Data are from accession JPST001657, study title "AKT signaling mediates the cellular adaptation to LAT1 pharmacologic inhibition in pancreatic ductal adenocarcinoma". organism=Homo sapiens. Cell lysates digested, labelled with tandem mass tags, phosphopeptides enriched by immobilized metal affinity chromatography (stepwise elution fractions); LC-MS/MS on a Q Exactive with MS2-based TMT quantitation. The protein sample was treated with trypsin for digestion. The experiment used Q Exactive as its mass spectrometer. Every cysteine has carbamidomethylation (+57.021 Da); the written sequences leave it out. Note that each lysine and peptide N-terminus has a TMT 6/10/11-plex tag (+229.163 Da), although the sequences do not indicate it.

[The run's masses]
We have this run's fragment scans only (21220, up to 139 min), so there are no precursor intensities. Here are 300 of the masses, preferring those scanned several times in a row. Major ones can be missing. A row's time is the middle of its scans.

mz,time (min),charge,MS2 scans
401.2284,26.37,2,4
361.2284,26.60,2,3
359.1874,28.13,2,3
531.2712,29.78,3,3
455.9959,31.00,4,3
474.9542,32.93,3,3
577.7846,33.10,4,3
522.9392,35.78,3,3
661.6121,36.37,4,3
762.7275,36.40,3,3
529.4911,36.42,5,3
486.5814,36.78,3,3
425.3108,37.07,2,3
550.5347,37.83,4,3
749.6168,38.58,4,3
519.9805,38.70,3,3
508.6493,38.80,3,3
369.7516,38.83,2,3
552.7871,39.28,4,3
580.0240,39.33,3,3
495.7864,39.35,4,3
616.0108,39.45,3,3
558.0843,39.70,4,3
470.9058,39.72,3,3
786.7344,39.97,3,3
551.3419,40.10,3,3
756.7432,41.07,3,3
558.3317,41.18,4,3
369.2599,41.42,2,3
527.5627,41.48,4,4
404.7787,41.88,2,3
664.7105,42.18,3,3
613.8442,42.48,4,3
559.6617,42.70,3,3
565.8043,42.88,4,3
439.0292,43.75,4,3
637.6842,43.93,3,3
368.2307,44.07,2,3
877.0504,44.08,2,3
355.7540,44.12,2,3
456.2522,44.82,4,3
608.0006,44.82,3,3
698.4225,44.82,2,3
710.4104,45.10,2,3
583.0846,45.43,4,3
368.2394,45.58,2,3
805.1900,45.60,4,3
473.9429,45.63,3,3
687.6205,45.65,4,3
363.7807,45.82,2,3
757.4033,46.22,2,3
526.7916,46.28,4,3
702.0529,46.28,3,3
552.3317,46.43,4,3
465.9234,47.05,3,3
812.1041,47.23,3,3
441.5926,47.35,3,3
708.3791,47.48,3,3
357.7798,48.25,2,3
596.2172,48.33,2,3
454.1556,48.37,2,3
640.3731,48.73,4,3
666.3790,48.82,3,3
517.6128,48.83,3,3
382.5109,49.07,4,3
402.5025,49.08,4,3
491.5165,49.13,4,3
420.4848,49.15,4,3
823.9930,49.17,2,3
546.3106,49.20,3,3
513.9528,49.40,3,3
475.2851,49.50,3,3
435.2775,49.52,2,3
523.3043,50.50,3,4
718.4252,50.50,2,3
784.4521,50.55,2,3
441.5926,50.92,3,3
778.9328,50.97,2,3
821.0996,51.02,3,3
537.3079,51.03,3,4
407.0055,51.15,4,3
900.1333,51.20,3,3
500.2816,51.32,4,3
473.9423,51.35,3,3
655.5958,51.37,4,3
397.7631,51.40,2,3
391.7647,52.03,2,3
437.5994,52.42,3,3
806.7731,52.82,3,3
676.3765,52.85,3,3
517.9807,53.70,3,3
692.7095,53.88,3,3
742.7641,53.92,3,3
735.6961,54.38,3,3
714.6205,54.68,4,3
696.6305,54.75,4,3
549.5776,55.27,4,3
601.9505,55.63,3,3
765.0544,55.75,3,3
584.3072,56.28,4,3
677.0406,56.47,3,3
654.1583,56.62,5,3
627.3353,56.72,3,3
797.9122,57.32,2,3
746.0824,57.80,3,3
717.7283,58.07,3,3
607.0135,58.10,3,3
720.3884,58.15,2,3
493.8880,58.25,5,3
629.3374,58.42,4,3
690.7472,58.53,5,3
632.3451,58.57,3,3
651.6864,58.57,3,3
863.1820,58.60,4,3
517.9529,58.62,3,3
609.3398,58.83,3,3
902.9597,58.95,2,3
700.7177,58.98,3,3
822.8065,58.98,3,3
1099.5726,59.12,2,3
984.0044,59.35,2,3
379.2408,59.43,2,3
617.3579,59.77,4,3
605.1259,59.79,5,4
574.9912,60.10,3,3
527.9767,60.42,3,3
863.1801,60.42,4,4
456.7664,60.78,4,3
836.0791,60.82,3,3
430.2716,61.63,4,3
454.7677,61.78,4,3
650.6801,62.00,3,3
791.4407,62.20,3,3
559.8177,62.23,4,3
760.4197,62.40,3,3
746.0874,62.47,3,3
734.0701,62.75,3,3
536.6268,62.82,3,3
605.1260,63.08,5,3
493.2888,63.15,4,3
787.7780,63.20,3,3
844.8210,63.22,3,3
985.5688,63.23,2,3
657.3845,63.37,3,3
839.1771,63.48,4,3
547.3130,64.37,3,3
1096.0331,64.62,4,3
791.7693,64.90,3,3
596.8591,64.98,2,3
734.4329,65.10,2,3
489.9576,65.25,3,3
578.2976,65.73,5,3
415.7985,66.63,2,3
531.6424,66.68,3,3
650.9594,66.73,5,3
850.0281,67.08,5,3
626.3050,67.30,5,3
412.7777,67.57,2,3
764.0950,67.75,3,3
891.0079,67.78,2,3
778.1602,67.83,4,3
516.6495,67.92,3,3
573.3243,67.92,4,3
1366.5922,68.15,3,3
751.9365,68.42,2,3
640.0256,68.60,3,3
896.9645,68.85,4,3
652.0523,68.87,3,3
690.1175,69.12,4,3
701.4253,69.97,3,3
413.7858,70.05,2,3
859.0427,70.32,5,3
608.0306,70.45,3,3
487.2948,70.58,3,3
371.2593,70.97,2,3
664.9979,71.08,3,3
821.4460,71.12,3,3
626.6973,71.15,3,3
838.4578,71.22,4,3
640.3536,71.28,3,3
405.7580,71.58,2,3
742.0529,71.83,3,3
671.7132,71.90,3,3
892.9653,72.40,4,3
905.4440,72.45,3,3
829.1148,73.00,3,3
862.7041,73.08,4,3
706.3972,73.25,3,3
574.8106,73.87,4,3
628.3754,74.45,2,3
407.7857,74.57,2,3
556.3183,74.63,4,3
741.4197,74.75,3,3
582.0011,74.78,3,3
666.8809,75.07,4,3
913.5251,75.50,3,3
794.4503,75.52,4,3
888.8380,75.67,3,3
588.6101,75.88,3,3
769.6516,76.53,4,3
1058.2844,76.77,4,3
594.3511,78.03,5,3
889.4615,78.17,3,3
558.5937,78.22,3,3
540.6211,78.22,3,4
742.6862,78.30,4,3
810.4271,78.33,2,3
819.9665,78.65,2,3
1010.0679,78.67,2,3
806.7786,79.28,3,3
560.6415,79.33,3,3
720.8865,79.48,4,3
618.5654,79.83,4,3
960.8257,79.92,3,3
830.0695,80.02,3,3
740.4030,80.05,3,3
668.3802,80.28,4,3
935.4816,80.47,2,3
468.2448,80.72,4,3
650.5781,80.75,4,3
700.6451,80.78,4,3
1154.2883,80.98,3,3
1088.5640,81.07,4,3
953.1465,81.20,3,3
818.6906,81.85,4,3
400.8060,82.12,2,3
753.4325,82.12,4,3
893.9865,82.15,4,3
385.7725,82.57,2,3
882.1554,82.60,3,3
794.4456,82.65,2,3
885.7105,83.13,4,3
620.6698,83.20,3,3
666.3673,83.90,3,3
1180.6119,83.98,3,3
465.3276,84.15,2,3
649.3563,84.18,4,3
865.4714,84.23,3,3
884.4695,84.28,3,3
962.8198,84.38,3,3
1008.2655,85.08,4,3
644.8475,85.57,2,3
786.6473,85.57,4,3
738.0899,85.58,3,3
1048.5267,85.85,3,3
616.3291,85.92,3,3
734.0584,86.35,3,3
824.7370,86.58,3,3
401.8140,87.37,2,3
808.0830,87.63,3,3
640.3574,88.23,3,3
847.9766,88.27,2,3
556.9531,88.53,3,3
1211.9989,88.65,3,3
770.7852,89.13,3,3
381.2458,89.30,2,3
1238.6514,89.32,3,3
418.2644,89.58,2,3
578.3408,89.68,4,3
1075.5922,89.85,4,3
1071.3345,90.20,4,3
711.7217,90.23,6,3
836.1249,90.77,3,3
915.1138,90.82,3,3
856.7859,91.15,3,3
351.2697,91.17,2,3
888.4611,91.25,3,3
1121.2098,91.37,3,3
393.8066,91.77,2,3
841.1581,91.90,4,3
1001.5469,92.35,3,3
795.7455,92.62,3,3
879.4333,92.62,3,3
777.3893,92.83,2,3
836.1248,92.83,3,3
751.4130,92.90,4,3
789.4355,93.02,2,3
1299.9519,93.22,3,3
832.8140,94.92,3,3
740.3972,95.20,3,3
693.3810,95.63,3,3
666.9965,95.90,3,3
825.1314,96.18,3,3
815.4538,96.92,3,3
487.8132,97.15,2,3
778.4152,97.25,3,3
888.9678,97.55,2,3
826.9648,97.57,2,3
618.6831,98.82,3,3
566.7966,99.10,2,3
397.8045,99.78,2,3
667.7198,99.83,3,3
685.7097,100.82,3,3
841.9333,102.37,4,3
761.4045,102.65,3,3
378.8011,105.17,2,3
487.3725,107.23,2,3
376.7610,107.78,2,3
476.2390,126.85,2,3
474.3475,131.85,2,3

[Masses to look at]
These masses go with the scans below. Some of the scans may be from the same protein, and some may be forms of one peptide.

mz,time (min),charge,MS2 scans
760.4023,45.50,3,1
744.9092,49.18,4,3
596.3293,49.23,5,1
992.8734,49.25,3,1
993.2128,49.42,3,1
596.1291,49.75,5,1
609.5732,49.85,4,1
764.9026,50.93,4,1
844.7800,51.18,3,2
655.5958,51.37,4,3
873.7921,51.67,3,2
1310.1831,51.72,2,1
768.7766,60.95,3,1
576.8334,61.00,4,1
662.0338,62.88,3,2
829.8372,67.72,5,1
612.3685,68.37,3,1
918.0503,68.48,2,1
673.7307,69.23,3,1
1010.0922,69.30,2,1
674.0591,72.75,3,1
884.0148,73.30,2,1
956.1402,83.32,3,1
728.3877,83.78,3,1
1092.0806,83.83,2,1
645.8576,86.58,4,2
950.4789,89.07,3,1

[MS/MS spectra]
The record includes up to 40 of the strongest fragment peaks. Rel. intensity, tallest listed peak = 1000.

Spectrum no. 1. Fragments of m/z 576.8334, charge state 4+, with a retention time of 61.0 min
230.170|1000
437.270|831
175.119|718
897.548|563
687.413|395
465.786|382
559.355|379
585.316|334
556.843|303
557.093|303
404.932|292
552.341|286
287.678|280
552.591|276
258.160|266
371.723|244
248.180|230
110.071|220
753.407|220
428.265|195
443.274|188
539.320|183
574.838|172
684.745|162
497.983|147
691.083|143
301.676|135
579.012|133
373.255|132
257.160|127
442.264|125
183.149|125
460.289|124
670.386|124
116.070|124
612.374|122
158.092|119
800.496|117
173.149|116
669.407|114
Interpreted peaks: 158.09 is y1-NH3, 175.12 is y1, 230.17 is intact tag, 257.16 is y2-NH3, 258.16 is b2++, 301.68 is b3++, 373.26 is y3, 442.26 is b6++, 552.34 is prec-H3PO4++++, 552.59 is prec-H3PO4++++ isotope, 559.36 is y5, 585.32 is b3-NH3, 612.37 is b7-NH3++, 669.41 is y6-H2O, 670.39 is y6-NH3, 687.41 is y6, 753.41 is b5-NH3, 800.50 is y7, 897.55 is y8
Likeliest peptide: ERSPALKS[Phospho]PLQSVVVR
Estimated confidence: secure
Other candidates: none close
Protein: Thyroid hormone receptor-associated protein 3 (THRAP3, Q9Y2W1)

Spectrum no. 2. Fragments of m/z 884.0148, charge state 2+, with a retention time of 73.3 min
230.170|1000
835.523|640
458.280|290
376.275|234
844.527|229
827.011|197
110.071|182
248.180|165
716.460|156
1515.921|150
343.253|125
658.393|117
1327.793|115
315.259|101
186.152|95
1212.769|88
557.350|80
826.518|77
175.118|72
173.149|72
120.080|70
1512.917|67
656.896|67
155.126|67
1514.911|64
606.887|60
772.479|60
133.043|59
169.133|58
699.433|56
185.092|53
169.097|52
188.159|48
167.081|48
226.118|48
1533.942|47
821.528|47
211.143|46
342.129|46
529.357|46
Interpreted peaks: 230.17 is intact tag, 315.26 is a1, 343.25 is b1, 376.28 is y1, 458.28 is b2, 529.36 is a3, 557.35 is b3, 658.39 is b4, 699.43 is y4-NH3, 716.46 is y4
Likeliest peptide: LDVTILS[Phospho]PSRK
Estimated confidence: secure
Other candidates: none close
Protein: Filamin-B (FLNB, O75369)

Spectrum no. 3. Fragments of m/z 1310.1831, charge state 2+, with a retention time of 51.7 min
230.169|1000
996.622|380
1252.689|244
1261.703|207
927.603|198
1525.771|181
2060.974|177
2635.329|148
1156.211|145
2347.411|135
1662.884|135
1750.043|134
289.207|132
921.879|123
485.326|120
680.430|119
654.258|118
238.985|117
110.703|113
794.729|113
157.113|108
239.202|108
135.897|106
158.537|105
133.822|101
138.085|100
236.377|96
Interpreted peaks: 230.17 is intact tag, 289.21 is a1, 485.33 is a3, 927.60 is b5, 996.62 is b6-H3PO4, 1525.77 is y13
Likeliest peptide: SPVGKS[Phospho]PPSTGSTYGSSQK
Estimated confidence: uncertain
Other candidates: none close
Protein: Thyroid hormone receptor-associated protein 3 (THRAP3, Q9Y2W1), if the peptide is right

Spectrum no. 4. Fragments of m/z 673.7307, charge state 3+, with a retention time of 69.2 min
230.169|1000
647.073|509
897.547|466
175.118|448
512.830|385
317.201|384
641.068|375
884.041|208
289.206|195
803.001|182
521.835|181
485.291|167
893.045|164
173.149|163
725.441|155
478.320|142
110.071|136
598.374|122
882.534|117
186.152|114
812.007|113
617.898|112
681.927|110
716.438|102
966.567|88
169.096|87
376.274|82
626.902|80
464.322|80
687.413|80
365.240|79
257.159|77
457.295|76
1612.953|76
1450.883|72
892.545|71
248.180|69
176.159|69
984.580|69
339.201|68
Relative to scan 1, the neutral mass is about 285.13 Da lighter. Shared peaks include that scan's y1, y6 and y8.
Interpreted peaks: 169.10 is internal PA, 175.12 is y1, 230.17 is intact tag, 257.16 is y2-NH3, 289.21 is a1, 317.20 is b1, 339.20 is internal PLQ, 457.30 is a3, 478.32 is b5++, 485.29 is b3, 512.83 is b6-H3PO4++, 598.37 is b4, 617.90 is b8-H3PO4++, 641.07 is prec-H3PO4+++, 681.93 is b9-H3PO4++, 687.41 is y6, 725.44 is b10-H3PO4++, 803.00 is y13-H3PO4++, 897.55 is y8, 966.57 is y9-H3PO4
Likeliest peptide: SPALKS[Phospho]PLQSVVVR
Estimated confidence: secure
Other candidates: none close
Protein: Thyroid hormone receptor-associated protein 3 (THRAP3, Q9Y2W1)

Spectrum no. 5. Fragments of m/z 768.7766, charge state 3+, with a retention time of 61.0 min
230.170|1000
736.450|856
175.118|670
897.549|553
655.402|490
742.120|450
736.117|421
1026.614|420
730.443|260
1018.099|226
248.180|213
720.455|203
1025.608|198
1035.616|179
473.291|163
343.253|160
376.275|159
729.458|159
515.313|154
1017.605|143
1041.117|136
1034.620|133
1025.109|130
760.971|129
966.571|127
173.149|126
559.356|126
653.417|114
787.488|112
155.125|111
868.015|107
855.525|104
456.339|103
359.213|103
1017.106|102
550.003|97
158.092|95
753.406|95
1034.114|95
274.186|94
Same neutral mass as scan 1, at another charge and at about the same time. Recurring here: scan 1's y1, y5 and y8.
Interpreted peaks: 158.09 is y1-NH3, 175.12 is y1, 230.17 is intact tag, 274.19 is y2, 359.21 is b1, 515.31 is b2, 559.36 is y5, 655.40 is b8-H3PO4++, 736.12 is prec-H3PO4+++, 736.45 is prec-H3PO4+++ isotope, 753.41 is b5-NH3, 868.02 is b12-H3PO4++, 897.55 is y8, 966.57 is y9-H3PO4
Likeliest peptide: ERSPALKS[Phospho]PLQSVVVR
Estimated confidence: secure
Other candidates: none close
Protein: Thyroid hormone receptor-associated protein 3 (THRAP3, Q9Y2W1)

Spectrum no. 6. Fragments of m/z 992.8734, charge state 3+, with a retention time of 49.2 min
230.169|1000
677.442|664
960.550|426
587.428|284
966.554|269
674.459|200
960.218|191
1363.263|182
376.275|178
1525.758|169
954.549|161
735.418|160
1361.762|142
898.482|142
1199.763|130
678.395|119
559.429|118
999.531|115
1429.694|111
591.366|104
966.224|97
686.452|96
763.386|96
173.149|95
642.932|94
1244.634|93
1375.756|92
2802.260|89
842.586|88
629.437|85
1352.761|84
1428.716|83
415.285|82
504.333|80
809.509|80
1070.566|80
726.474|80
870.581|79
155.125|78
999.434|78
Interpreted peaks: 230.17 is intact tag, 376.28 is y1, 415.29 is internal GK, 504.33 is y2, 559.43 is a1, 587.43 is b1, 591.37 is y3, 642.93 is b6++, 674.46 is b2, 677.44 is b7-H3PO4++, 678.40 is y4, 735.42 is y5, 763.39 is y13++, 842.59 is a4, 870.58 is b4, 898.48 is y6, 960.22 is prec-H3PO4+++, 960.55 is prec-H3PO4+++ isotope, 999.53 is y7, 1244.63 is y10, 1428.72 is y12, 1525.76 is y13
Likeliest peptide: KSPVGKS[Phospho]PPSTGSTYGSSQK
Estimated confidence: probable
Other candidates: none close
Protein: Thyroid hormone receptor-associated protein 3 (THRAP3, Q9Y2W1)

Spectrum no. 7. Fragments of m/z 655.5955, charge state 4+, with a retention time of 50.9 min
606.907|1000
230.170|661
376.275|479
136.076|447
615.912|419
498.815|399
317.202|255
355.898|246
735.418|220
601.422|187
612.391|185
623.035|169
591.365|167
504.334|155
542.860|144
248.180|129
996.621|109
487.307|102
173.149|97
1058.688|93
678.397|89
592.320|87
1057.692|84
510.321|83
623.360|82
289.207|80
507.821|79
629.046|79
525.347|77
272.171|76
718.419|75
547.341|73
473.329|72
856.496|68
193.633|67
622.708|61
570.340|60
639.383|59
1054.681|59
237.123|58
Compared with scan 6, the neutral mass is about 357.25 Da lighter. Recurring here: scan 6's y1, y2, y3, y4 and y5.
Interpreted peaks: 136.08 is imm Y, 230.17 is intact tag, 289.21 is a1, 317.20 is b1, 376.28 is y1, 487.31 is y2-NH3, 498.82 is b6-H3PO4++, 504.33 is y2, 547.34 is b7-H3PO4++, 570.34 is b4, 591.37 is y3, 639.38 is b9-H3PO4++, 678.40 is y4, 718.42 is b11-H3PO4++, 735.42 is y5, 996.62 is b6-H3PO4
Likeliest peptide: SPVGKS[Phospho]PPSTGSTYGSSQK
Estimated confidence: secure
Other candidates: none close
Protein: Thyroid hormone receptor-associated protein 3 (THRAP3, Q9Y2W1)

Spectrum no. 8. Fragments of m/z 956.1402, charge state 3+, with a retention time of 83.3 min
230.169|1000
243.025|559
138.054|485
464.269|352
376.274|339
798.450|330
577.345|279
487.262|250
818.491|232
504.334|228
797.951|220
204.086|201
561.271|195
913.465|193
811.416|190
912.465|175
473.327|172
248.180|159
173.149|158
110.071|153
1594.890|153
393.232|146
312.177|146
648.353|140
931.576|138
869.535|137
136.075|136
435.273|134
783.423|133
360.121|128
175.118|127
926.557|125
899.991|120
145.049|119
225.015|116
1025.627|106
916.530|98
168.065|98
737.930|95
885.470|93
Interpreted peaks: 136.08 is imm Y, 230.17 is intact tag, 360.12 is internal PM[Oxidation]D, 376.27 is y1, 393.23 is b1, 464.27 is b2, 504.33 is y2, 648.35 is b4, 783.42 is a5, 811.42 is b5, 818.49 is y5, 912.47 is b6, 913.47 is b6 isotope, 931.58 is y6
Likeliest peptide: YAPSYTPS[Phospho]APM[Oxidation]DTNLLSNIQK as its M+1 isotope
Estimated confidence: uncertain
Other candidates: YAPSYTPSAPM[Oxidation]DT[Phospho]NLLSNIQK as its M+1 isotope [outside chance]; YAPSYTPS[Phospho]APM[Oxidation]DTN[Deamidated]LLSNIQK [outside chance]; YAPSYT[Phospho]PSAPM[Oxidation]DTNLLSNIQK as its M+1 isotope [outside chance]
Protein: Vacuolar protein sorting-associated protein 51 homolog (VPS51, Q9UID3)

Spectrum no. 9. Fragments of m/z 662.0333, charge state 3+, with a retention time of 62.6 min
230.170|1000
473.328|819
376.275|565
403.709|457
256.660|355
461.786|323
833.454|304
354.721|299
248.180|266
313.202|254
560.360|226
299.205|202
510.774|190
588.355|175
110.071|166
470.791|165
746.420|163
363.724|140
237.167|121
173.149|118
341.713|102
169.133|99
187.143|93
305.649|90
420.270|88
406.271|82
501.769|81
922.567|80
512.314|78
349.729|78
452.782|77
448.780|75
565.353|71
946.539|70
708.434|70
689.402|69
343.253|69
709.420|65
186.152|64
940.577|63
Interpreted peaks: 230.17 is intact tag, 237.17 is y2++, 256.66 is b3-H3PO4++, 305.65 is b3++, 313.20 is b4-H3PO4++, 363.72 is b5-H3PO4++, 376.28 is y1, 403.71 is b5-H2O++, 420.27 is b6-H3PO4++, 470.79 is b7-H3PO4++, 473.33 is y2, 510.77 is b7-H2O++, 512.31 is b3-H3PO4, 560.36 is y3, 689.40 is y4, 746.42 is y5, 833.45 is y6, 940.58 is b7-H3PO4, 946.54 is y7
Likeliest peptide: RGS[Phospho]LTLTISGESPK
Estimated confidence: secure
Other candidates: none close
Protein: Protein FAM83H (FAM83H, Q6ZRV2)

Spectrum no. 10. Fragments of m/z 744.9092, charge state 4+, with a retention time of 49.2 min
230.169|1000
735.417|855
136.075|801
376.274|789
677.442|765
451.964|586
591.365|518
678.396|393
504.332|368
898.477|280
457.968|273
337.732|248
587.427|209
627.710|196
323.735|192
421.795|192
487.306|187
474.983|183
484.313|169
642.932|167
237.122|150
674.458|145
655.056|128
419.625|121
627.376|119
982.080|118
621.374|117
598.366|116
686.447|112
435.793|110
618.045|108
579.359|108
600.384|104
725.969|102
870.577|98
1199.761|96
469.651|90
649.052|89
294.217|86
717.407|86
Same neutral mass as scan 6, at another charge and at about the same time. Recurring here: scan 6's b4, b6++, y1, y2, y3, y4, y5 and y6.
Interpreted peaks: 136.08 is imm Y, 230.17 is intact tag, 294.22 is b1++, 337.73 is b2++, 376.27 is y1, 435.79 is b4++, 487.31 is y2-NH3, 504.33 is y2, 587.43 is b1, 591.37 is y3, 642.93 is b6++, 674.46 is b2, 677.44 is b7-H3PO4++, 678.40 is y4, 717.41 is y5-H2O, 725.97 is b8-H3PO4++, 735.42 is y5, 870.58 is b4, 898.48 is y6
Likeliest peptide: KSPVGKS[Phospho]PPSTGSTYGSSQK
Estimated confidence: probable
Other candidates: none close
Protein: Thyroid hormone receptor-associated protein 3 (THRAP3, Q9Y2W1)

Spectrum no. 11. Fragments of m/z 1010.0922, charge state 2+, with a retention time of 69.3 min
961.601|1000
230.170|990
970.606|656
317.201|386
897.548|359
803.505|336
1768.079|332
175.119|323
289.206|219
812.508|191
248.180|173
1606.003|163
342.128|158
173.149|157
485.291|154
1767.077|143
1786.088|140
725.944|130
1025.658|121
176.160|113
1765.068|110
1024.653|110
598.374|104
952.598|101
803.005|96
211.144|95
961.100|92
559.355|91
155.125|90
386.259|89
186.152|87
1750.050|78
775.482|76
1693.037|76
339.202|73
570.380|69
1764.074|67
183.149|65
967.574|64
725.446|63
The same neutral mass as scan 4, at another charge and at about the same time. The peaks in common include scan 4's b1, b3, b4, y1 and y8.
Interpreted peaks: 175.12 is y1, 230.17 is intact tag, 289.21 is a1, 317.20 is b1, 339.20 is internal PLQ, 386.26 is a2, 485.29 is b3, 559.36 is y5, 570.38 is a4, 598.37 is b4, 725.45 is b10-H3PO4++, 803.01 is y13-H3PO4++, 897.55 is y8, 961.10 is prec-H3PO4++, 1024.65 is b6-H3PO4, 1025.66 is b6-H3PO4 isotope
Likeliest peptide: SPALKS[Phospho]PLQSVVVR
Estimated confidence: secure
Other candidates: none close
Protein: Thyroid hormone receptor-associated protein 3 (THRAP3, Q9Y2W1)

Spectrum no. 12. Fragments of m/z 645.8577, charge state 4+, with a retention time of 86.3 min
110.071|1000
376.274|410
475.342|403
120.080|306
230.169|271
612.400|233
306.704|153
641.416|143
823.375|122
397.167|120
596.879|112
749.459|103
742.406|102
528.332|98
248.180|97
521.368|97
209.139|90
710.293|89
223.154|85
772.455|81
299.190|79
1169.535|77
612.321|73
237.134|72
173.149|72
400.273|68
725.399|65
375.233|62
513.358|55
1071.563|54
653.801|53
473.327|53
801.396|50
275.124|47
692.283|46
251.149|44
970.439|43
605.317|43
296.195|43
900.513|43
Interpreted peaks: 110.07 is imm H, 120.08 is imm F, 209.14 is internal VH-CO, 223.15 is internal HI-CO, 230.17 is intact tag, 237.13 is internal VH, 251.15 is internal HI, 275.12 is internal HH, 306.70 is y3++, 375.23 is y4++, 376.27 is y1, 397.17 is b1, 475.34 is y2, 612.32 is b4-H3PO4, 612.40 is y3, 653.80 is b9++, 692.28 is b4-H2O, 710.29 is b4, 725.40 is b5-H3PO4, 749.46 is y4, 801.40 is b12-H2O++, 823.38 is b5, 970.44 is b6, 1071.56 is b8-H3PO4, 1169.54 is b8
Likeliest peptide: S[Phospho]PSELFAQHIVTIVHHVK
Estimated confidence: secure
Other candidates: none close
Protein: Thyroid hormone receptor-associated protein 3 (THRAP3, Q9Y2W1)

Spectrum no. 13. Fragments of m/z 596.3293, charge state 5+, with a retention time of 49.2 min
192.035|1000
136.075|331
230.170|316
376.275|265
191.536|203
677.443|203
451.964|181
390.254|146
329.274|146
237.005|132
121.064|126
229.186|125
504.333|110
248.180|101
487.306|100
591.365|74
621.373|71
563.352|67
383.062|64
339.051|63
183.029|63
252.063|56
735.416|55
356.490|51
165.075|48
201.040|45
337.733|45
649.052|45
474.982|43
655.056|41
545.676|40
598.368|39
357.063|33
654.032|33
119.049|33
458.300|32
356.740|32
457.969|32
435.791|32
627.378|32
Interpreted peaks: 136.08 is imm Y, 230.17 is intact tag, 337.73 is b2++, 376.28 is y1, 435.79 is b4++, 487.31 is y2-NH3, 504.33 is y2, 591.37 is y3, 677.44 is b7-H3PO4++, 735.42 is y5
Likeliest peptide: KSPVGKS[Phospho]PPSTGSTYGSSQK as its M+1 isotope
Estimated confidence: favoured
Other candidates: none close
Protein: Thyroid hormone receptor-associated protein 3 (THRAP3, Q9Y2W1), if the peptide is right

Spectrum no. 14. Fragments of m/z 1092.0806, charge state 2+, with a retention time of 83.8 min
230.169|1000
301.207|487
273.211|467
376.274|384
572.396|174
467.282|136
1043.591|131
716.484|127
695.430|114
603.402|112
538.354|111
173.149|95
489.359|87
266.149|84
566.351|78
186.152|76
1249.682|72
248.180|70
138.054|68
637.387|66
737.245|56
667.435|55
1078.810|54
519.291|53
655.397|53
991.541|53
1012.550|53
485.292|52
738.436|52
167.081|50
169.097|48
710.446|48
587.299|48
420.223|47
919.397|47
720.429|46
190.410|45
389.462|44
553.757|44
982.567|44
Interpreted peaks: 230.17 is intact tag, 273.21 is a1, 301.21 is b1, 376.27 is y1, 467.28 is b3-H2O, 485.29 is b3, 489.36 is y2, 566.35 is b4-H2O, 603.40 is y3, 637.39 is b5-H2O, 655.40 is b5, 716.48 is y4, 738.44 is b6-H3PO4, 991.54 is y6
Likeliest peptide: APSVAT[Phospho]VGSICDLNLK
Estimated confidence: favoured
Other candidates: APSVATVGS[Phospho]ICDLNLK [outside chance]; APS[Phospho]VATVGSICDLNLK [outside chance]
The doubt is over which residue is modified.
Protein: Filamin-B (FLNB, O75369)

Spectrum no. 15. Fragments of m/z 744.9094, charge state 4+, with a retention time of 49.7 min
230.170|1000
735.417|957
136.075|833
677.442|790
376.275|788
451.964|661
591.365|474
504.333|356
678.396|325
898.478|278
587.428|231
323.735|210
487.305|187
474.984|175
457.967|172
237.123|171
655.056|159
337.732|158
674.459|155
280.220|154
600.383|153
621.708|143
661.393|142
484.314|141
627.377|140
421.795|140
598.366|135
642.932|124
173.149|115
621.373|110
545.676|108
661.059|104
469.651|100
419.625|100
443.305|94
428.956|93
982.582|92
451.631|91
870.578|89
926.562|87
Same precursor as scan 10. The peaks in common include scan 10's b4, b6++, y1, y2, y3, y4, y5 and y6.
Interpreted peaks: 136.08 is imm Y, 230.17 is intact tag, 337.73 is b2++, 376.28 is y1, 428.96 is b6+++, 487.31 is y2-NH3, 504.33 is y2, 587.43 is b1, 591.37 is y3, 642.93 is b6++, 674.46 is b2, 677.44 is b7-H3PO4++, 678.40 is y4, 735.42 is y5, 870.58 is b4, 898.48 is y6
Likeliest peptide: KSPVGKS[Phospho]PPSTGSTYGSSQK
Estimated confidence: probable
Other candidates: none close
Protein: Thyroid hormone receptor-associated protein 3 (THRAP3, Q9Y2W1)

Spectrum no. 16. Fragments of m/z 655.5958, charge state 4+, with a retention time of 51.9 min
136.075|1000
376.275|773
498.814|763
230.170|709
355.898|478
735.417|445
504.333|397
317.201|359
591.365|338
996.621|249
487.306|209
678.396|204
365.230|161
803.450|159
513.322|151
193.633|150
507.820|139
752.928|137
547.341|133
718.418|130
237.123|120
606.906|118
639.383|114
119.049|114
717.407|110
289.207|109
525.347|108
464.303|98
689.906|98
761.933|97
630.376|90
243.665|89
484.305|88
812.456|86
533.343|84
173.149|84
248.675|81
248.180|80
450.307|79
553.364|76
Same precursor as scan 7. Shared peaks include scan 7's b1, y1, y2, y3, y4 and y5.
Interpreted peaks: 136.08 is imm Y, 230.17 is intact tag, 289.21 is a1, 317.20 is b1, 376.28 is y1, 464.30 is b5++, 487.31 is y2-NH3, 498.81 is b6-H3PO4++, 504.33 is y2, 513.32 is b3, 547.34 is b7-H3PO4++, 591.37 is y3, 639.38 is b9-H3PO4++, 678.40 is y4, 689.91 is b10-H3PO4++, 717.41 is y5-H2O, 718.42 is b11-H3PO4++, 735.42 is y5, 761.93 is b12-H3PO4++, 812.46 is b13-H3PO4++, 996.62 is b6-H3PO4
Likeliest peptide: SPVGKS[Phospho]PPSTGSTYGSSQK
Estimated confidence: secure
Other candidates: none close
Protein: Thyroid hormone receptor-associated protein 3 (THRAP3, Q9Y2W1)

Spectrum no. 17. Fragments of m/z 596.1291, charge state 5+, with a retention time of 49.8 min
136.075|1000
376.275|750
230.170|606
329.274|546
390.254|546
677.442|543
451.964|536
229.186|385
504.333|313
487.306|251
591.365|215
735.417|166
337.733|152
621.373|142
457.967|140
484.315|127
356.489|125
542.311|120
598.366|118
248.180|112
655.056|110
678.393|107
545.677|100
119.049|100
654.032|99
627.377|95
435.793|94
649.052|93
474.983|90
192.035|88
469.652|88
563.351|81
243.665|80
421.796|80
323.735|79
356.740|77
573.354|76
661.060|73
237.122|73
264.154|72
Same neutral mass as scan 15, at another charge and at about the same time. Recurring here: that scan's b2++, y1, y2, y3, y4 and y5.
Interpreted peaks: 136.08 is imm Y, 230.17 is intact tag, 337.73 is b2++, 376.28 is y1, 435.79 is b4++, 487.31 is y2-NH3, 504.33 is y2, 573.35 is y3-H2O, 591.37 is y3, 677.44 is b7-H3PO4++, 678.39 is y4, 735.42 is y5
Likeliest peptide: KSPVGKS[Phospho]PPSTGSTYGSSQK
Estimated confidence: probable
Other candidates: none close
Protein: Thyroid hormone receptor-associated protein 3 (THRAP3, Q9Y2W1)

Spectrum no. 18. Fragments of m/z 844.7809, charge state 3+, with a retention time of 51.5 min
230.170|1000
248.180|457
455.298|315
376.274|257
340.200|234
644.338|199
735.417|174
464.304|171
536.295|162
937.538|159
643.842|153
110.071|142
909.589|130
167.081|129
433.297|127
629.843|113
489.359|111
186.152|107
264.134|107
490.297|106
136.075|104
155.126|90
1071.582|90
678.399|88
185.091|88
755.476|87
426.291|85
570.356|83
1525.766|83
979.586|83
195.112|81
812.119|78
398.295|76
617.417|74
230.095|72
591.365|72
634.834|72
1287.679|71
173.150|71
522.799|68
Relative to scan 7, the neutral mass is about 87.03 Da lighter. The peaks in common include that scan's y1, y3, y4 and y5.
Interpreted peaks: 136.08 is imm Y, 230.17 is intact tag, 376.27 is y1, 398.30 is a2, 426.29 is b2, 455.30 is b5-H3PO4++, 591.37 is y3, 678.40 is y4, 735.42 is y5, 812.12 is prec-H3PO4+++, 909.59 is b5-H3PO4, 1525.77 is y13
Likeliest peptide: PVGKS[Phospho]PPSTGSTYGSSQK
Estimated confidence: favoured
Other candidates: none close
Protein: Thyroid hormone receptor-associated protein 3 (THRAP3, Q9Y2W1), if the peptide is right

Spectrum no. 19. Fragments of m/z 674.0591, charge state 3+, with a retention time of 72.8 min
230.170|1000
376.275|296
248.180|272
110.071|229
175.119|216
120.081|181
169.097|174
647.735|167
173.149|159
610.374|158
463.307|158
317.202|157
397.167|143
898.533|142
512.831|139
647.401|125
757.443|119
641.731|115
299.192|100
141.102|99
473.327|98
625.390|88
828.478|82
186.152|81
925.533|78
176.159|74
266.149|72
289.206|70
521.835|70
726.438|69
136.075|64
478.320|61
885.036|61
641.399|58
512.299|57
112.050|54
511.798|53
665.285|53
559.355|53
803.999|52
Interpreted peaks: 175.12 is y1, 230.17 is intact tag, 289.21 is a1, 317.20 is b1, 478.32 is b5++, 512.30 is y11+++, 512.83 is b6-H3PO4++, 559.36 is y5
Likeliest peptide: SPALKS[Phospho]PLQSVVVR as its M+1 isotope
Estimated confidence: uncertain
Other candidates: none close
Protein: Thyroid hormone receptor-associated protein 3 (THRAP3, Q9Y2W1), if the peptide is right

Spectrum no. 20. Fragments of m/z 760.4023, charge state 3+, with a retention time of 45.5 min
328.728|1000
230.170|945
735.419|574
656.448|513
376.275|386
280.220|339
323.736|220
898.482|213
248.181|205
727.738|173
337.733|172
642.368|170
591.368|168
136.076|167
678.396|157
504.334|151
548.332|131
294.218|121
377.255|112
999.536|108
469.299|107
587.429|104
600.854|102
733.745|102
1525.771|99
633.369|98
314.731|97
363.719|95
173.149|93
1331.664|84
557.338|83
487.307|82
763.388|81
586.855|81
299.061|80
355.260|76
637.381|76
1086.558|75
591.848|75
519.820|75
Relative to scan 7, the neutral mass is about 340.17 Da lighter. The peaks in common include scan 7's y1, y2, y3, y4 and y5.
Interpreted peaks: 136.08 is imm Y, 230.17 is intact tag, 294.22 is b1++, 328.73 is b2-H3PO4++, 376.28 is y1, 377.26 is b3-H3PO4++, 469.30 is b5-H3PO4++, 487.31 is y2-NH3, 504.33 is y2, 519.82 is b6-H3PO4++, 548.33 is b7-H3PO4++, 587.43 is b1, 591.37 is y3, 591.85 is b8-H3PO4++, 642.37 is b9-H3PO4++, 656.45 is b2-H3PO4, 678.40 is y4, 727.74 is prec-H3PO4+++, 735.42 is y5, 763.39 is y13++, 898.48 is y6, 999.54 is y7, 1086.56 is y8, 1331.66 is y11, 1525.77 is y13
Likeliest peptide: KS[Phospho]PPSTGSTYGSSQK
Estimated confidence: secure
Other candidates: none close
Protein: Thyroid hormone receptor-associated protein 3 (THRAP3, Q9Y2W1)

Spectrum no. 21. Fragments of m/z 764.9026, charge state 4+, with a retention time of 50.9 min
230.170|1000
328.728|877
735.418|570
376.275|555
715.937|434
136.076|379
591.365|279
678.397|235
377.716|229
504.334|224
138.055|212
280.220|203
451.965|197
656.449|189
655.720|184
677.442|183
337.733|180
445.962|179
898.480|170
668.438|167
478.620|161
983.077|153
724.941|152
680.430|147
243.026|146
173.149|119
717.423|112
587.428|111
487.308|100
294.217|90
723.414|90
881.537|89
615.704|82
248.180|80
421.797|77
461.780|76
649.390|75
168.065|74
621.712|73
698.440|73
Interpreted peaks: 136.08 is imm Y, 230.17 is intact tag, 294.22 is b1++, 328.73 is b2-H3PO4++, 376.28 is y1, 377.72 is b2++, 487.31 is y2-NH3, 504.33 is y2, 587.43 is b1, 591.37 is y3, 656.45 is b2-H3PO4, 678.40 is y4, 735.42 is y5, 898.48 is y6
Likeliest peptide: KS[Phospho]PVGKS[Phospho]PPSTGSTYGSSQK
Estimated confidence: uncertain
Other candidates: KS[Phospho]PVGKSPPS[Phospho]TGSTYGSSQK [outside chance]; KS[Phospho]PVGKSPPSTGS[Phospho]TYGSSQK [outside chance]; KS[Phospho]PVGKSPPST[Phospho]GSTYGSSQK [outside chance]
The doubt is over which residue is modified.
Protein: Thyroid hormone receptor-associated protein 3 (THRAP3, Q9Y2W1), if the peptide is right

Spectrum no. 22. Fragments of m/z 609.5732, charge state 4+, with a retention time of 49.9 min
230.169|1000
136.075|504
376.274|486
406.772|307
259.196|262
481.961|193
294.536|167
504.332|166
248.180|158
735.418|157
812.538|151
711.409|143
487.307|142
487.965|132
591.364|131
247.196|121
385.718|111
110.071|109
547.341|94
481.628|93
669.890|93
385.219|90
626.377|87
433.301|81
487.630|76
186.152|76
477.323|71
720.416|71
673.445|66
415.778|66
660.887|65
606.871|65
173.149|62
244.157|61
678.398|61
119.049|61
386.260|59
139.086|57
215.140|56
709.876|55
Compared with scan 20, this peptide measures about 156.08 Da heavier. The peaks in common include scan 20's y1, y2, y3, y4 and y5.
Interpreted peaks: 136.08 is imm Y, 230.17 is intact tag, 244.16 is y2-NH3++, 376.27 is y1, 386.26 is b2, 406.77 is b4-H3PO4++, 487.31 is y2-NH3, 504.33 is y2, 547.34 is b7-H3PO4++, 591.36 is y3, 626.38 is b9-H3PO4++, 669.89 is b10-H3PO4++, 678.40 is y4, 709.88 is b10-H2O++, 720.42 is b11-H3PO4++, 735.42 is y5, 812.54 is b4-H3PO4
Likeliest peptide: VGKS[Phospho]PPSTGSTYGSSQK
Estimated confidence: probable
Other candidates: VGKSPPS[Phospho]TGSTYGSSQK [outside chance]
The doubt is over which residue is modified.
Protein: Thyroid hormone receptor-associated protein 3 (THRAP3, Q9Y2W1)

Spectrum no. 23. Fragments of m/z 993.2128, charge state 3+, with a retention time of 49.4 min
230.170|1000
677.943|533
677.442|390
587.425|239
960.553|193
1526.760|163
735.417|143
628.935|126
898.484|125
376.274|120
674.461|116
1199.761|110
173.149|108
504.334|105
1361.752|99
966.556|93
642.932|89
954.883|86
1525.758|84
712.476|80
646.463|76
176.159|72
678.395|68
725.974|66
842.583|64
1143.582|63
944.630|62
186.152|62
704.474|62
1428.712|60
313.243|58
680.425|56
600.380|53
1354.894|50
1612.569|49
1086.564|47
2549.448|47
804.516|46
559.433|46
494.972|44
Interpreted peaks: 230.17 is intact tag, 376.27 is y1, 504.33 is y2, 559.43 is a1, 587.43 is b1, 642.93 is b6++, 646.46 is a2, 674.46 is b2, 677.44 is b7-H3PO4++, 677.94 is b7-H3PO4++ isotope, 678.40 is y4, 725.97 is b8-H3PO4++, 735.42 is y5, 898.48 is y6, 1086.56 is y8, 1143.58 is y9, 1428.71 is y12, 1525.76 is y13, 1526.76 is y13 isotope
Likeliest peptide: KSPVGKS[Phospho]PPSTGSTYGSSQK as its M+1 isotope
Estimated confidence: secure
Other candidates: none close
Protein: Thyroid hormone receptor-associated protein 3 (THRAP3, Q9Y2W1)

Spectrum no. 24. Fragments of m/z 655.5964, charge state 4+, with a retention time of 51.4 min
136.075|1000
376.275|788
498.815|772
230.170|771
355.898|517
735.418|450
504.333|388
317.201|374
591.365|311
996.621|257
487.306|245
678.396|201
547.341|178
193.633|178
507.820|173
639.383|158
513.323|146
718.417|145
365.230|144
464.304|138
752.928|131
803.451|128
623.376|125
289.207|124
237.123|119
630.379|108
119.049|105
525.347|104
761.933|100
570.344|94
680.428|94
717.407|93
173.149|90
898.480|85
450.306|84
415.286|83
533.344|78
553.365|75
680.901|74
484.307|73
The same precursor as scan 16. The peaks in common include scan 16's b1, b3, b5++, y1, y2, y3, y4 and y5.
Interpreted peaks: 136.08 is imm Y, 230.17 is intact tag, 289.21 is a1, 317.20 is b1, 376.28 is y1, 415.29 is internal GK, 464.30 is b5++, 487.31 is y2-NH3, 498.82 is b6-H3PO4++, 504.33 is y2, 513.32 is b3, 547.34 is b7-H3PO4++, 570.34 is b4, 591.37 is y3, 639.38 is b9-H3PO4++, 678.40 is y4, 717.41 is y5-H2O, 718.42 is b11-H3PO4++, 735.42 is y5, 761.93 is b12-H3PO4++, 898.48 is y6, 996.62 is b6-H3PO4
Likeliest peptide: SPVGKS[Phospho]PPSTGSTYGSSQK
Estimated confidence: secure
Other candidates: none close
Protein: Thyroid hormone receptor-associated protein 3 (THRAP3, Q9Y2W1)

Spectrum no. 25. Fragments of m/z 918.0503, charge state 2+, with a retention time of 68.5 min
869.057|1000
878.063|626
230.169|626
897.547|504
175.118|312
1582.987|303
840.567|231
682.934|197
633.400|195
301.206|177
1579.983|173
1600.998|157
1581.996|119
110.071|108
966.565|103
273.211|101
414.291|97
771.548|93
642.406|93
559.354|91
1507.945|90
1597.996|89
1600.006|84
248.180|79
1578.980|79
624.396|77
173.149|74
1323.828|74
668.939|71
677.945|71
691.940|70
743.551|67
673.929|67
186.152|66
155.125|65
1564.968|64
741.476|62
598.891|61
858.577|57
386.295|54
Compared with scan 11, the neutral mass is about 184.08 Da lighter. The peaks in common include scan 11's y1, y5 and y8. Shifted by that mass: that scan's b3 to 301.21 (b1 here), b4 to 414.29 (b2 here).
Interpreted peaks: 175.12 is y1, 230.17 is intact tag, 273.21 is a1, 301.21 is b1, 386.30 is a2, 414.29 is b2, 559.35 is y5, 633.40 is b8-H3PO4++, 682.93 is b9-H3PO4++, 743.55 is a3, 771.55 is b3, 840.57 is b4-H3PO4, 869.06 is prec-H3PO4++, 897.55 is y8, 966.57 is y9-H3PO4, 1323.83 is y10-H3PO4
Likeliest peptide: ALKS[Phospho]PLQSVVVR
Estimated confidence: probable
Other candidates: none close
Protein: Thyroid hormone receptor-associated protein 3 (THRAP3, Q9Y2W1)

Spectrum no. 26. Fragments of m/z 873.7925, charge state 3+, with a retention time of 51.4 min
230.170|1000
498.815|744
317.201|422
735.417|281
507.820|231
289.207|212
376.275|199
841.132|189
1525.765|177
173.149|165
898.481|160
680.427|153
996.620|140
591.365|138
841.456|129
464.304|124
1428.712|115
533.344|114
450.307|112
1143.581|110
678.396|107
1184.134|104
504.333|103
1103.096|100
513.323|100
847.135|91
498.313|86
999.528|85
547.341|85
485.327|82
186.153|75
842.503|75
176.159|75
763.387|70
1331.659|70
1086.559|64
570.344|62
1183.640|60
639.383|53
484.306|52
The same neutral mass as scan 24, in a different charge state and at about the same time. Shared peaks include scan 24's b4, b5++, y1, y2, y3, y4, y5 and y6.
Interpreted peaks: 230.17 is intact tag, 289.21 is a1, 317.20 is b1, 376.28 is y1, 464.30 is b5++, 485.33 is a3, 498.82 is b6-H3PO4++, 504.33 is y2, 513.32 is b3, 547.34 is b7-H3PO4++, 570.34 is b4, 591.37 is y3, 639.38 is b9-H3PO4++, 678.40 is y4, 735.42 is y5, 763.39 is y13++, 841.13 is prec-H3PO4+++, 898.48 is y6, 996.62 is b6-H3PO4, 999.53 is y7, 1086.56 is y8, 1103.10 is y18-H3PO4++, 1143.58 is y9, 1331.66 is y11, 1428.71 is y12, 1525.77 is y13
Likeliest peptide: SPVGKS[Phospho]PPSTGSTYGSSQK
Estimated confidence: secure
Other candidates: none close
Protein: Thyroid hormone receptor-associated protein 3 (THRAP3, Q9Y2W1)

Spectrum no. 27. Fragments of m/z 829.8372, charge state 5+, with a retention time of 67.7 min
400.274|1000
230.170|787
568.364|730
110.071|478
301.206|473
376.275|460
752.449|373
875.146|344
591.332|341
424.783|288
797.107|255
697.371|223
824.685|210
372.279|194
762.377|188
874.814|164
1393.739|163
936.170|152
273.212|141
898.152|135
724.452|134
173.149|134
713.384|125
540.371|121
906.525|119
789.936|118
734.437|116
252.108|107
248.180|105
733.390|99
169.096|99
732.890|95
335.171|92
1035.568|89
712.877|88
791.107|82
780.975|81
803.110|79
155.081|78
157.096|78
Interpreted peaks: 110.07 is imm H, 155.08 is internal PG, 157.10 is internal GV, 169.10 is internal PA, 230.17 is intact tag, 252.11 is internal HN, 273.21 is a1, 301.21 is b1, 372.28 is a2, 376.28 is y1, 400.27 is b2, 424.78 is y3++, 540.37 is a4, 568.36 is b4, 591.33 is y6++, 697.37 is y8++, 712.88 is b13-H3PO4++, 713.38 is b13-H3PO4++ isotope, 724.45 is a6, 732.89 is y9++, 733.39 is y9++ isotope, 734.44 is b6-H2O, 752.45 is b6, 874.81 is y21+++, 875.15 is y21+++ isotope, 906.53 is b8, 1035.57 is y16++, 1393.74 is y8
Likeliest peptide: AVPAPSPGPTHNS[Phospho]PELGRPPAAGVLAPDMSDKDK as its M+1 isotope
Estimated confidence: favoured
Other candidates: AVPAPSPGPT[Phospho]HNSPELGRPPAAGVLAPDMSDKDK as its M+1 isotope [outside chance]
The doubt is over which residue is modified.
Protein: Protein FAM83H (FAM83H, Q6ZRV2)

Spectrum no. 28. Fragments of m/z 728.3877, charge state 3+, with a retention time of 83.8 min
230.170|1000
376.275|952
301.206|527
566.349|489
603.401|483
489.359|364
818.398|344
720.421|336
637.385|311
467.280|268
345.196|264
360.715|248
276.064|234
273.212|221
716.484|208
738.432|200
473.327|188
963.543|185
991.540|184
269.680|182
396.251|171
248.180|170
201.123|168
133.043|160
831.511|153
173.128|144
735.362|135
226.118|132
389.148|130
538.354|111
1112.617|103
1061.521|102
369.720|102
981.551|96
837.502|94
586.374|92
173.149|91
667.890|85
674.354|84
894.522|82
Interpreted peaks: 133.04 is imm C(cam), 173.13 is internal TV-CO, 201.12 is internal TV, 230.17 is intact tag, 273.21 is a1, 276.06 is internal CD, 301.21 is b1, 376.28 is y1, 389.15 is internal ICD, 467.28 is b3-H3PO4, 489.36 is y2, 566.35 is b4-H3PO4, 586.37 is y3-NH3, 603.40 is y3, 637.39 is b5-H3PO4, 716.48 is y4, 735.36 is b5, 738.43 is b6-H3PO4, 818.40 is b6-H2O, 831.51 is y5, 837.50 is b7-H3PO4, 894.52 is b8-H3PO4, 981.55 is b9-H3PO4, 991.54 is y6, 1061.52 is b9-H2O
Likeliest peptide: APS[Phospho]VATVGSICDLNLK
Estimated confidence: secure
Other candidates: none close
Protein: Filamin-B (FLNB, O75369)

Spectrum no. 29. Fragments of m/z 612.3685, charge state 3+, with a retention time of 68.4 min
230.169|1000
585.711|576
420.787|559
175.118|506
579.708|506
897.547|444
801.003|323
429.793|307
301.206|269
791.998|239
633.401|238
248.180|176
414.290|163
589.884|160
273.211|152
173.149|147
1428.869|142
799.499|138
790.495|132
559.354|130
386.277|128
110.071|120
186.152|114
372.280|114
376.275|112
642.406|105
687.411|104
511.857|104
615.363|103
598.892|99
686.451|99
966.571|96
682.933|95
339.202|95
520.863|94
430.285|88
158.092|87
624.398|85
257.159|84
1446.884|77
Same neutral mass as scan 25, in a different charge state and at about the same time. The peaks in common include that scan's b1, b2, y1, y5 and y8.
Interpreted peaks: 158.09 is y1-NH3, 175.12 is y1, 230.17 is intact tag, 257.16 is y2-NH3, 273.21 is a1, 301.21 is b1, 339.20 is internal PLQ, 386.28 is b3++, 414.29 is b2, 420.79 is b4-H3PO4++, 559.35 is y5, 579.71 is prec-H3PO4+++, 589.88 is b7-H3PO4++, 633.40 is b8-H3PO4++, 682.93 is b9-H3PO4++, 687.41 is y6, 897.55 is y8, 966.57 is y9-H3PO4
Likeliest peptide: ALKS[Phospho]PLQSVVVR
Estimated confidence: secure
Other candidates: none close
Protein: Thyroid hormone receptor-associated protein 3 (THRAP3, Q9Y2W1)

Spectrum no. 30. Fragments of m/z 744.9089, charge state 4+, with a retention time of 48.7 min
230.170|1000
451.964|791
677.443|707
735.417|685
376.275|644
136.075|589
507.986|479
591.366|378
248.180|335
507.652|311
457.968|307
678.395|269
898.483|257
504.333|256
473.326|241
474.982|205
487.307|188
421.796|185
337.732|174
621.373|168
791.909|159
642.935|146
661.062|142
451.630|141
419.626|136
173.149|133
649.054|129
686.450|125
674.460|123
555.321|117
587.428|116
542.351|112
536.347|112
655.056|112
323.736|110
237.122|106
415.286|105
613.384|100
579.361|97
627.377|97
The same precursor as scan 10. Shared peaks include that scan's b2++, b6++, y1, y2, y3, y4, y5 and y6.
Interpreted peaks: 136.08 is imm Y, 230.17 is intact tag, 337.73 is b2++, 376.28 is y1, 415.29 is internal GK, 487.31 is y2-NH3, 504.33 is y2, 587.43 is b1, 591.37 is y3, 642.94 is b6++, 674.46 is b2, 677.44 is b7-H3PO4++, 678.40 is y4, 735.42 is y5, 898.48 is y6
Likeliest peptide: KSPVGKS[Phospho]PPSTGSTYGSSQK
Estimated confidence: uncertain
Other candidates: KSPVGKSPPS[Phospho]TGSTYGSSQK [outside chance]; KSPVGKSPPSTGS[Phospho]TYGSSQK [outside chance]; KSPVGKSPPST[Phospho]GSTYGSSQK [outside chance]
The doubt is over which residue is modified.
Protein: Thyroid hormone receptor-associated protein 3 (THRAP3, Q9Y2W1)

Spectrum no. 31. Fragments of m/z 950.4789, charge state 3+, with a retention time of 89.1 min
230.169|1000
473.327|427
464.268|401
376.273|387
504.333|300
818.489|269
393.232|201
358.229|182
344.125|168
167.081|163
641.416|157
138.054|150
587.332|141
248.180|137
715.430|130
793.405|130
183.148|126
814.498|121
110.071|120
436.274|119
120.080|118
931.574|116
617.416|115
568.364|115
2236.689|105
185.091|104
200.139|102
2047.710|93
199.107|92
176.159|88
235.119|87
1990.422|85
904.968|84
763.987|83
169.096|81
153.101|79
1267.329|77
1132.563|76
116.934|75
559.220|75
Interpreted peaks: 230.17 is intact tag, 344.13 is internal PMD, 376.27 is y1, 393.23 is b1, 436.27 is a2, 464.27 is b2, 504.33 is y2, 559.22 is internal PMDTN, 617.42 is y3, 793.41 is b5-H2O, 818.49 is y5, 931.57 is y6
Likeliest peptide: YAPSYT[Phospho]PSAPMDTNLLSNIQK
Estimated confidence: favoured
Other candidates: YAPS[Phospho]YTPSAPMDTNLLSNIQK [outside chance]
The doubt is over which residue is modified.
Protein: Vacuolar protein sorting-associated protein 51 homolog (VPS51, Q9UID3)

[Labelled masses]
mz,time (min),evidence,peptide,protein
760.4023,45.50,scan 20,KS[Phospho]PPSTGSTYGSSQK,THRAP3
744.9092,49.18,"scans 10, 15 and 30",KSPVGKS[Phospho]PPSTGSTYGSSQK,THRAP3
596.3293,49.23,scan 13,KSPVGKS[Phospho]PPSTGSTYGSSQK as its M+1 isotope (uncertain),"THRAP3, if the peptide is right"
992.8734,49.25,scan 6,KSPVGKS[Phospho]PPSTGSTYGSSQK,THRAP3
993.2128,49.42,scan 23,KSPVGKS[Phospho]PPSTGSTYGSSQK as its M+1 isotope,THRAP3
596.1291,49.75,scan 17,KSPVGKS[Phospho]PPSTGSTYGSSQK,THRAP3
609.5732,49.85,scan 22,VGKS[Phospho]PPSTGSTYGSSQK (site uncertain),THRAP3
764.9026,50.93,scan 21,KS[Phospho]PVGKS[Phospho]PPSTGSTYGSSQK (only a guess),"THRAP3, if the peptide is right"
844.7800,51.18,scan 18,PVGKS[Phospho]PPSTGSTYGSSQK (uncertain),"THRAP3, if the peptide is right"
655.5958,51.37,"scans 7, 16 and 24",SPVGKS[Phospho]PPSTGSTYGSSQK,THRAP3
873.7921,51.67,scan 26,SPVGKS[Phospho]PPSTGSTYGSSQK,THRAP3
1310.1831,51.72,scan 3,SPVGKS[Phospho]PPSTGSTYGSSQK (uncertain),"THRAP3, if the peptide is right"
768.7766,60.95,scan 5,ERSPALKS[Phospho]PLQSVVVR,THRAP3
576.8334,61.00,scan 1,ERSPALKS[Phospho]PLQSVVVR,THRAP3
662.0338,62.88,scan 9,RGS[Phospho]LTLTISGESPK,FAM83H
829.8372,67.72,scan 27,AVPAPSPGPTHNS[Phospho]PELGRPPAAGVLAPDMSDKDK as its M+1 isotope (site uncertain),FAM83H
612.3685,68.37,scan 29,ALKS[Phospho]PLQSVVVR,THRAP3
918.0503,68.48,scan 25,ALKS[Phospho]PLQSVVVR,THRAP3
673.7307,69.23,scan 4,SPALKS[Phospho]PLQSVVVR,THRAP3
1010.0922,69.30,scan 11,SPALKS[Phospho]PLQSVVVR,THRAP3
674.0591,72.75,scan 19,SPALKS[Phospho]PLQSVVVR as its M+1 isotope (uncertain),"THRAP3, if the peptide is right"
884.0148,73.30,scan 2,LDVTILS[Phospho]PSRK,FLNB
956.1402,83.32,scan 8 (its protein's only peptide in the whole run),YAPSYTPS[Phospho]APM[Oxidation]DTNLLSNIQK as its M+1 isotope (modification uncertain),VPS51 (rests on one peptide)
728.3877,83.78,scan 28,APS[Phospho]VATVGSICDLNLK,FLNB
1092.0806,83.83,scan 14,APSVAT[Phospho]VGSICDLNLK (site uncertain),FLNB
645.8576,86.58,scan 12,S[Phospho]PSELFAQHIVTIVHHVK,THRAP3
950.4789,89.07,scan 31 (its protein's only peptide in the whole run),YAPSYT[Phospho]PSAPMDTNLLSNIQK (site uncertain),VPS51 (rests on one peptide)

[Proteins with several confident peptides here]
- Scans 1, 4, 5, 6, 7, 10, 11, 12, 15, 16, 17, 20, 22, 23, 24, 25, 26, 29 and 30: 8 peptides of Thyroid hormone receptor-associated protein 3 (THRAP3, Q9Y2W1). These scans cover residues 246-261, 314-333 and 622-639 of its 955 residues. Scans 3, 13, 18, 19 and 21 may belong here too.
- Scans 2, 14 and 28: 2 peptides of Filamin-B (FLNB, O75369). These scans cover residues 977-987 and 2105-2120 of its 2602 residues.
- Scans 9 and 27: 2 peptides of Protein FAM83H (FAM83H, Q6ZRV2). These scans cover residues 934-947 and 1056-1089 of its 1179 residues.